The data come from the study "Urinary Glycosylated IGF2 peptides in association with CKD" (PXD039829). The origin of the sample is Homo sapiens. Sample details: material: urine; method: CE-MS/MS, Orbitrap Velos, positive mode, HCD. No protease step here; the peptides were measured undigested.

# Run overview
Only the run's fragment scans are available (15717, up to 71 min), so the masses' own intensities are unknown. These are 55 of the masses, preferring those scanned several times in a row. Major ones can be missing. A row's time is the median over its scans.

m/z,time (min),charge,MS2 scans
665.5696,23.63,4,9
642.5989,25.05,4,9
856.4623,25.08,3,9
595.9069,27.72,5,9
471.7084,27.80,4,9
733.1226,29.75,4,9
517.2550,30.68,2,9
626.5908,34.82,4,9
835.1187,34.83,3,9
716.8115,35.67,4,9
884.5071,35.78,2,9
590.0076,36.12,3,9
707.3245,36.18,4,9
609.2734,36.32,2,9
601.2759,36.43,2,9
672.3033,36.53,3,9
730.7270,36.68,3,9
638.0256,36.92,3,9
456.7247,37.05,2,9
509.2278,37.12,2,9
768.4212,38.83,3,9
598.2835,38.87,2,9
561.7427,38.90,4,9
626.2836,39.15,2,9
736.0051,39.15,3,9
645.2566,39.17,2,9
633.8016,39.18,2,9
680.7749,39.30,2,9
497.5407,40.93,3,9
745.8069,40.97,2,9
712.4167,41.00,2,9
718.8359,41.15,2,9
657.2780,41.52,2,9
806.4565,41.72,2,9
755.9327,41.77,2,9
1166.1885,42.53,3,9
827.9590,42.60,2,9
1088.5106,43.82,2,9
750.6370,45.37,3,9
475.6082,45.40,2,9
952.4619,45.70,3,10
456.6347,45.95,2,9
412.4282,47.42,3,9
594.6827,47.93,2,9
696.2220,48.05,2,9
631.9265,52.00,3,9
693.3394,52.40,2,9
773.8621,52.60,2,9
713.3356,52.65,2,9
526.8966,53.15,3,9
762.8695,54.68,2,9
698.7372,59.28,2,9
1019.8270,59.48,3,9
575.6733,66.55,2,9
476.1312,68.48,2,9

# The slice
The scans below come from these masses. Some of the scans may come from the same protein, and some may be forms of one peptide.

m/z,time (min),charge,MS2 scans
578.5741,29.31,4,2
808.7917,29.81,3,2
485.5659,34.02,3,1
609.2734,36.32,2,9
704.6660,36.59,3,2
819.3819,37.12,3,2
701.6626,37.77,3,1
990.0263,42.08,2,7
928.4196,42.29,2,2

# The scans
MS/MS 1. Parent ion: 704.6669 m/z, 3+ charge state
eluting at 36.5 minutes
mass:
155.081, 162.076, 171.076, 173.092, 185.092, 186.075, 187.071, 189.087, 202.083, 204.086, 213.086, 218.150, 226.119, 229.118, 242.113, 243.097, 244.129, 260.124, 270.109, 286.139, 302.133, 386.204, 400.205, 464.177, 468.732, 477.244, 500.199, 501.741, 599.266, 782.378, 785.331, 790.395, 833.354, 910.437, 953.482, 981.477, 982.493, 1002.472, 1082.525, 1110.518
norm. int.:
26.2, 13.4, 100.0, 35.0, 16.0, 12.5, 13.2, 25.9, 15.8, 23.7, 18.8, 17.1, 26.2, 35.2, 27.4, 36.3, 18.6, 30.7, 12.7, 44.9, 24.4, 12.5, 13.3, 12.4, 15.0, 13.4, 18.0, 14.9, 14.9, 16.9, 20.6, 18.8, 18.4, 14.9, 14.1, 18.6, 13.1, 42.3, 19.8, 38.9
Ion assignments: 218.150 -> y2; 790.395 -> y8; 1002.472 -> y10; 501.741 -> y10++; 782.378 -> b6; 910.437 -> b7; 981.477 -> b8; 1110.518 -> b9; 386.204 -> y4-H2O; 953.482 -> a8; 1082.525 -> a9; 270.109 -> internal PDG; 286.139 -> internal VAD; 500.199 -> internal PDGTE; 599.266 -> internal PDGTEV
Proposed sequence: [-17.0265]-QKQREEQAEPDGTEVADKA
Chance of being right: 90%
Source protein: Myosin-2 (MYH2, Q9UKX2) (or a close relative)

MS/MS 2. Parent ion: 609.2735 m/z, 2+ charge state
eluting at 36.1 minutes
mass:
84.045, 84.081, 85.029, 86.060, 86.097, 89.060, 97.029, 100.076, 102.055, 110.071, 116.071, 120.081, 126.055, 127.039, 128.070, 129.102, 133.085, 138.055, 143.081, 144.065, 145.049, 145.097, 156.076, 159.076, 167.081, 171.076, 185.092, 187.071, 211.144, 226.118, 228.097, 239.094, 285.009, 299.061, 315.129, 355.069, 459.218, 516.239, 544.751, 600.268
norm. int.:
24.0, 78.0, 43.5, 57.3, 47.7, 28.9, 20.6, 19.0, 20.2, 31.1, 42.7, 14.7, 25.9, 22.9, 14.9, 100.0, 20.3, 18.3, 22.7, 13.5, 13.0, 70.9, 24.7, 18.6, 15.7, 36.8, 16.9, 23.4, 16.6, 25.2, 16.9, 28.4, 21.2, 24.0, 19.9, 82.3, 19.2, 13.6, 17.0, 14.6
Ion assignments: 116.071 -> y1; 143.081 -> b2; 459.218 -> b6; 516.239 -> b7; 226.118 -> y2-H2O; 600.268 -> prec-H2O++; 84.045 -> E-H2O immonium; 102.055 -> E immonium
Proposed sequence: AAGTASGEGQSGQP
Chance of being right: 90%
Source protein: E3 ubiquitin-protein ligase TRIM8 (TRIM8, Q9BZR9)

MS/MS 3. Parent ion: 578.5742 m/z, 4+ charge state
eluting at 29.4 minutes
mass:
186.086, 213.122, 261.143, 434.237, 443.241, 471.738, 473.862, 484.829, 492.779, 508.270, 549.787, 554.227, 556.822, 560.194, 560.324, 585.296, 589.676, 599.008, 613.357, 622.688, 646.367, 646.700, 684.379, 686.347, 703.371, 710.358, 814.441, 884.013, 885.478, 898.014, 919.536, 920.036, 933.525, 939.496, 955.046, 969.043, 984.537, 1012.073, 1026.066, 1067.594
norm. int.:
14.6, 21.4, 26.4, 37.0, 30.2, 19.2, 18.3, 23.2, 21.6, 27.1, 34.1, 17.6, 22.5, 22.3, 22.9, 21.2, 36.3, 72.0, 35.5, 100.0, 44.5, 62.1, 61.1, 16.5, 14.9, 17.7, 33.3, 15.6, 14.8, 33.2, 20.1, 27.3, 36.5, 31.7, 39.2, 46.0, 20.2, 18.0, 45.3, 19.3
Ion assignments: 261.143 -> y2; 585.296 -> b5; 686.347 -> b6; 814.441 -> b7; 885.478 -> b8; 443.241 -> b8++; 984.537 -> b9; 492.779 -> b9++; 556.822 -> b10++; 898.014 -> b17++; 599.008 -> b17+++; 933.525 -> b18++; 622.688 -> b18+++; 969.043 -> b19++; 646.367 -> b19+++; 1026.066 -> b20++; 684.379 -> b20+++; 434.237 -> b8-H2O++; 186.086 -> internal AN; 646.700 -> b19+++ M+1
Proposed sequence: LREGETKAVKTVRTPGAAANLE
Chance of being right: 90%
Source protein: Alpha-1B-glycoprotein (A1BG, P04217)

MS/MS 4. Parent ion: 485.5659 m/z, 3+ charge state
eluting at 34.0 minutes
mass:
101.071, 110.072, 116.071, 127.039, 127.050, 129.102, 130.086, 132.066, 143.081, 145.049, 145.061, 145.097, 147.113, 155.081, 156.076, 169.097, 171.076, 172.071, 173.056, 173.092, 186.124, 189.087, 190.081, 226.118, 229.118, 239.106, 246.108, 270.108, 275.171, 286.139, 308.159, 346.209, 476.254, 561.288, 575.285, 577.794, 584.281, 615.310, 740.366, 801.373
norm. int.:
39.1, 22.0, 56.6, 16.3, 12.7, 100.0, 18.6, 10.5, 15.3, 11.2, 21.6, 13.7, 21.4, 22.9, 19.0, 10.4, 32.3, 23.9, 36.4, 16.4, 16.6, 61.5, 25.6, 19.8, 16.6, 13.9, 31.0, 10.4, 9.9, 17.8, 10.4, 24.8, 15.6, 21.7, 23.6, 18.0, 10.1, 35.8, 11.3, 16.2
Ion assignments: 147.113 -> y1; 275.171 -> y3; 346.209 -> y4; 615.310 -> y7; 308.159 -> y7++; 801.373 -> y9; 577.794 -> y13++; 173.056 -> b2; 129.102 -> y1-H2O; 130.086 -> y1-NH3; 145.061 -> a2; 226.118 -> internal PGA; 270.108 -> internal PGD; 101.071 -> Q immonium
Proposed sequence: DGQPGAKGEPGDAGAK
Chance of being right: 90%
Source protein: Collagen alpha-1(I) chain (COL1A1, P02452)

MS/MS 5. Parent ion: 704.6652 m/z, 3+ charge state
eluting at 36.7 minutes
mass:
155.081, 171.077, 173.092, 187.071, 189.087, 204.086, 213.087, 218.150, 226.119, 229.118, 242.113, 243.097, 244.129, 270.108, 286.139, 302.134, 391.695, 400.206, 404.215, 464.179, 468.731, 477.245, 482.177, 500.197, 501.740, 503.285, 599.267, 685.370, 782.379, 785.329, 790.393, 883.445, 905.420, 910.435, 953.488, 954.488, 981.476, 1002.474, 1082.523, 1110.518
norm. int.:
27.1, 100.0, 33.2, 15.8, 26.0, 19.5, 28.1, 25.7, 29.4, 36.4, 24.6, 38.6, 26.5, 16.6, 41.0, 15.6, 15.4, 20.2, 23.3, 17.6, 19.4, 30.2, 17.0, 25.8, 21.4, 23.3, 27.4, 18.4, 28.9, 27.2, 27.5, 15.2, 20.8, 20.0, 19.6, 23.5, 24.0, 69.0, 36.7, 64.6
The same precursor as scan 1 and at about the same time. Shared peaks include scan 1's b6, b7, b8, b9, y2, y8, y10 and y10++.
Ion assignments: 218.150 -> y2; 404.215 -> y4; 503.285 -> y5; 790.393 -> y8; 905.420 -> y9; 1002.474 -> y10; 501.740 -> y10++; 782.379 -> b6; 391.695 -> b6++; 910.435 -> b7; 981.476 -> b8; 1110.518 -> b9; 1082.523 -> a9; 270.108 -> internal PDG; 286.139 -> internal VAD; 500.197 -> internal PDGTE; 599.267 -> internal PDGTEV
Proposed sequence: [-17.0265]-QKQREEQAEPDGTEVADKA
Chance of being right: 99%
Source protein: Myosin-2 (MYH2, Q9UKX2) (or a close relative)

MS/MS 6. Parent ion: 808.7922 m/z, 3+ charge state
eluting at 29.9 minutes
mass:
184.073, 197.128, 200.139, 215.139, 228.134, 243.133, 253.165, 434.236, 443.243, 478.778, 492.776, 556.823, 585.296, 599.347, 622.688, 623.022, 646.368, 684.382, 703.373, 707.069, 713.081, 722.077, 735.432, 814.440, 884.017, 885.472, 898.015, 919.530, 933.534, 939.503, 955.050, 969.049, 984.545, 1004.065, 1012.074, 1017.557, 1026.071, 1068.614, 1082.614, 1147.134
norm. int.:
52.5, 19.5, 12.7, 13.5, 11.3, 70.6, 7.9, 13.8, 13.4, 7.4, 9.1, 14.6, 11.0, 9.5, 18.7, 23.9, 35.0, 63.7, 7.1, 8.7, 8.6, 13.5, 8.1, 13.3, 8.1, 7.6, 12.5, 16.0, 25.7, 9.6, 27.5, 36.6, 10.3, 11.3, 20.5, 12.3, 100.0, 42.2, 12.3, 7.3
Against scan 3, the neutral mass is about 113.09 Da heavier. Recurring here: scan 3's b8++, b9, b9++, b10++, b17++, b18++, b19++ and b20++.
Ion assignments: 585.296 -> b5; 814.440 -> b7; 885.472 -> b8; 443.243 -> b8++; 984.545 -> b9; 492.776 -> b9++; 556.823 -> b10++; 898.015 -> b17++; 933.534 -> b18++; 969.049 -> b19++; 1026.071 -> b20++; 1082.614 -> b21++; 1147.134 -> b22++; 243.133 -> y2-H2O; 253.165 -> b2-NH3; 434.236 -> b8-H2O++; 1017.557 -> b20-NH3++; 200.139 -> internal KA; 228.134 -> internal NL
Proposed sequence: LREGETKAVKTVRTPGAAANLEL
Chance of being right: 99%
Source protein: Alpha-1B-glycoprotein (A1BG, P04217)

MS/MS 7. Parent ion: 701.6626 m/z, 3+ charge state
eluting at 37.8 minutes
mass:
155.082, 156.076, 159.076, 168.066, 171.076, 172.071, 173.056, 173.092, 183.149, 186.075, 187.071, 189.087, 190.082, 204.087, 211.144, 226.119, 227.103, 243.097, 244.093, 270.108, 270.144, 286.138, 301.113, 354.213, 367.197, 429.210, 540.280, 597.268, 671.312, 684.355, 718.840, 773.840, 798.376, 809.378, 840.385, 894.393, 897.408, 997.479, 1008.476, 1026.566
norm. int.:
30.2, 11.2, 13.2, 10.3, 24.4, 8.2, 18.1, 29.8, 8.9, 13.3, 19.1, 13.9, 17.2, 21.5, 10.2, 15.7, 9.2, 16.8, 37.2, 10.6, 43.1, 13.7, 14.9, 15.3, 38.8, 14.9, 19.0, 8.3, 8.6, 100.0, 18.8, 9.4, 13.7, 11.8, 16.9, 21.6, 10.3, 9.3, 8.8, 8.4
Ion assignments: 173.092 -> y2; 270.144 -> y3; 367.197 -> y4; 173.056 -> b2; 301.113 -> b3; 840.385 -> b9; 718.840 -> b16++; 155.082 -> y2-H2O; 226.119 -> internal PGA; 244.093 -> internal GDA; 270.108 -> internal PGD; 354.213 -> internal PGAK; 540.280 -> internal PGAKGE
Proposed sequence: DGQPGAKGEPGDAGAKGDAGPPGP
Chance of being right: 90%
Source protein: Collagen alpha-1(I) chain (COL1A1, P02452)

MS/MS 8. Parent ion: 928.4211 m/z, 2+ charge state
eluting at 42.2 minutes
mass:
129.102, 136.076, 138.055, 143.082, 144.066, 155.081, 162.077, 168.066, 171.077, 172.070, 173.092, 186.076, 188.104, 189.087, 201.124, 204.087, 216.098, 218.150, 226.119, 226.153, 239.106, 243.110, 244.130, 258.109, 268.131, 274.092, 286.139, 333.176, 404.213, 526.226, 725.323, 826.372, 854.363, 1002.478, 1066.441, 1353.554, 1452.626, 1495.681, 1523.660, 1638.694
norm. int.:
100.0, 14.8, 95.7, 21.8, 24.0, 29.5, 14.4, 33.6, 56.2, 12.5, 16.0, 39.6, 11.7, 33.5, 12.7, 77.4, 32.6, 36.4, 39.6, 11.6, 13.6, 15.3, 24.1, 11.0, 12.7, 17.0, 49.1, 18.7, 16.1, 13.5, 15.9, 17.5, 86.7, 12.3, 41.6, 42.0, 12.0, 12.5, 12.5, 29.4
Against scan 5, this peptide measures about 256.15 Da lighter. Shared peaks include scan 5's y2, y4 and y10. Shifted by that mass: scan 5's b6 to 526.226 (b4 here), b8 to 725.323 (b6 here), b9 to 854.363 (b7 here).
Ion assignments: 218.150 -> y2; 333.176 -> y3; 404.213 -> y4; 1002.478 -> y10; 526.226 -> b4; 725.323 -> b6; 854.363 -> b7; 1066.441 -> b9; 1353.554 -> b12; 1452.626 -> b13; 1523.660 -> b14; 1638.694 -> b15; 201.124 -> y2-NH3; 826.372 -> a7; 286.139 -> internal VAD
Proposed sequence: [-17.0265]-QREEQAEPDGTEVADKA
Chance of being right: 99%
Source protein: Myosin-2 (MYH2, Q9UKX2) (or a close relative)

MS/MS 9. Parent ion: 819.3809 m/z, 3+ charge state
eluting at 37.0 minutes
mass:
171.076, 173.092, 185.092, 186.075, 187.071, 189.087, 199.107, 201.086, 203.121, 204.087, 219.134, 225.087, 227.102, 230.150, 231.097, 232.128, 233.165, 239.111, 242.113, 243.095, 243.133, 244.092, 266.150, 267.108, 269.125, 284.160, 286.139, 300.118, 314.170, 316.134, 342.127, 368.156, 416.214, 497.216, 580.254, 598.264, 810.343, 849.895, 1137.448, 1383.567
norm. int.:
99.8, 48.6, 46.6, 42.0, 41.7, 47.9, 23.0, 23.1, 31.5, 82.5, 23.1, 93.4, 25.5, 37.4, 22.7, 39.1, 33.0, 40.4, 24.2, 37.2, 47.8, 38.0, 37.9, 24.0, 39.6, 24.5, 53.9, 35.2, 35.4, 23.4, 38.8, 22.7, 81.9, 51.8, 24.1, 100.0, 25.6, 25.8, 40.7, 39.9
Ion assignments: 232.128 -> y2; 416.214 -> y4; 497.216 -> b4; 598.264 -> b5; 810.343 -> b7; 1383.567 -> b12; 580.254 -> b5-H2O; 1137.448 -> b10-H2O; 203.121 -> a2; 266.150 -> internal PSV-H2O; 284.160 -> internal PSV; 342.127 -> internal PDE; 368.156 -> internal EHT
Proposed sequence: MVEHTPDEESIDWTKIEPSVN
Chance of being right: 90%
Source protein: Vesicular integral-membrane protein VIP36 (LMAN2, Q12907)

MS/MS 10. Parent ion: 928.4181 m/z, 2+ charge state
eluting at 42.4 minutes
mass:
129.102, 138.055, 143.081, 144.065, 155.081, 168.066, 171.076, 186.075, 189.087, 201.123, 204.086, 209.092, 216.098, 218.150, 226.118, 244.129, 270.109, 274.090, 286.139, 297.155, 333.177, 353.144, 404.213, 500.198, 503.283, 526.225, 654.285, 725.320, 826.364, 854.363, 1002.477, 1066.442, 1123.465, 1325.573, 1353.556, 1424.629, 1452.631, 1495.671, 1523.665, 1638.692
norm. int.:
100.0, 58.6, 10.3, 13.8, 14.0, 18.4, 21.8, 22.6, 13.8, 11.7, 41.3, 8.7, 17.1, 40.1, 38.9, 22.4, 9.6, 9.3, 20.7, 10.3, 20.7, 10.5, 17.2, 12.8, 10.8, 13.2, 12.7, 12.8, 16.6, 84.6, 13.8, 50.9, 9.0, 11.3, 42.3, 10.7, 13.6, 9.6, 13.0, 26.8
Same precursor as scan 8 and at about the same time. The peaks in common include scan 8's b12, b13, b14, b15, y2, y3, y4 and y10.
Ion assignments: 218.150 -> y2; 333.177 -> y3; 404.213 -> y4; 503.283 -> y5; 1002.477 -> y10; 526.225 -> b4; 654.285 -> b5; 725.320 -> b6; 854.363 -> b7; 1066.442 -> b9; 1123.465 -> b10; 1353.556 -> b12; 1452.631 -> b13; 1523.665 -> b14; 1638.692 -> b15; 201.123 -> y2-NH3; 826.364 -> a7; 1424.629 -> a13; 1495.671 -> a14; 244.129 -> internal DK; 270.109 -> internal PDG; 286.139 -> internal VAD; 500.198 -> internal PDGTE
Proposed sequence: [-17.0265]-QREEQAEPDGTEVADKA
Chance of being right: 99%
Source protein: Myosin-2 (MYH2, Q9UKX2) (or a close relative)

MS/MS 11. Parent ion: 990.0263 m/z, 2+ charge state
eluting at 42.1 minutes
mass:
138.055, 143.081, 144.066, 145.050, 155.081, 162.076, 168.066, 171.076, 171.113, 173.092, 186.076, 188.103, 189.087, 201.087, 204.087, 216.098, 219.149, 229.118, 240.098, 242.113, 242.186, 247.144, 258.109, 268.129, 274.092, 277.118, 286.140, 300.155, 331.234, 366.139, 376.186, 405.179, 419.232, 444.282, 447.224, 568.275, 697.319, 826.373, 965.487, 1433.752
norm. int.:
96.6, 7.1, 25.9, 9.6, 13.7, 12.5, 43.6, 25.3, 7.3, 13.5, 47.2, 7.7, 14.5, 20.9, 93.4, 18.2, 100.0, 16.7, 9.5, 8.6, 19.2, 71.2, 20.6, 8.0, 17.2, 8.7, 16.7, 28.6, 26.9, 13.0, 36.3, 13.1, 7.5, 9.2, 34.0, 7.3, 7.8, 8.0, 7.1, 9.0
Ion assignments: 331.234 -> y3; 1433.752 -> y12; 247.144 -> b2; 376.186 -> b3; 447.224 -> b4; 219.149 -> a2; 419.232 -> a4; 300.155 -> internal VEA; 405.179 -> internal QEF
Proposed sequence: FVEAVEQNTLQEFLKLA
Chance of being right: 90%
Source protein: SH3 domain-binding glutamic acid-rich-like protein 3 (SH3BGRL3, Q9H299)

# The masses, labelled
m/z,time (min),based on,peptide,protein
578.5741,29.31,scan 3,LREGETKAVKTVRTPGAAANLE,A1BG
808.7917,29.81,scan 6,LREGETKAVKTVRTPGAAANLEL,A1BG
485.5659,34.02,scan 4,DGQPGAKGEPGDAGAK,COL1A1
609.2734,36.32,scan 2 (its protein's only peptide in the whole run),AAGTASGEGQSGQP,TRIM8 (rests on one peptide)
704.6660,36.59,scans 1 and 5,[-17.0265]-QKQREEQAEPDGTEVADKA,MYH2 (or a close relative)
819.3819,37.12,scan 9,MVEHTPDEESIDWTKIEPSVN,LMAN2
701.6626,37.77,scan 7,DGQPGAKGEPGDAGAKGDAGPPGP,COL1A1
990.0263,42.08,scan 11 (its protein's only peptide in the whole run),FVEAVEQNTLQEFLKLA,SH3BGRL3 (rests on one peptide)
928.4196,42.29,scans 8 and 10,[-17.0265]-QREEQAEPDGTEVADKA,MYH2 (or a close relative)

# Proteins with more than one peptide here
- Scans 1, 5, 8 and 10: 2 peptides of Myosin-2 (MYH2, Q9UKX2). These scans cover residues 369-387 of its 1941 residues. Each could also come from a close relative.
- Scans 3 and 6: 2 peptides of Alpha-1B-glycoprotein (A1BG, P04217). These scans cover residues 435-457 of its 495 residues.
- Scans 4 and 7: 2 peptides of Collagen alpha-1(I) chain (COL1A1, P02452). These scans cover residues 820-843 of its 1464 residues.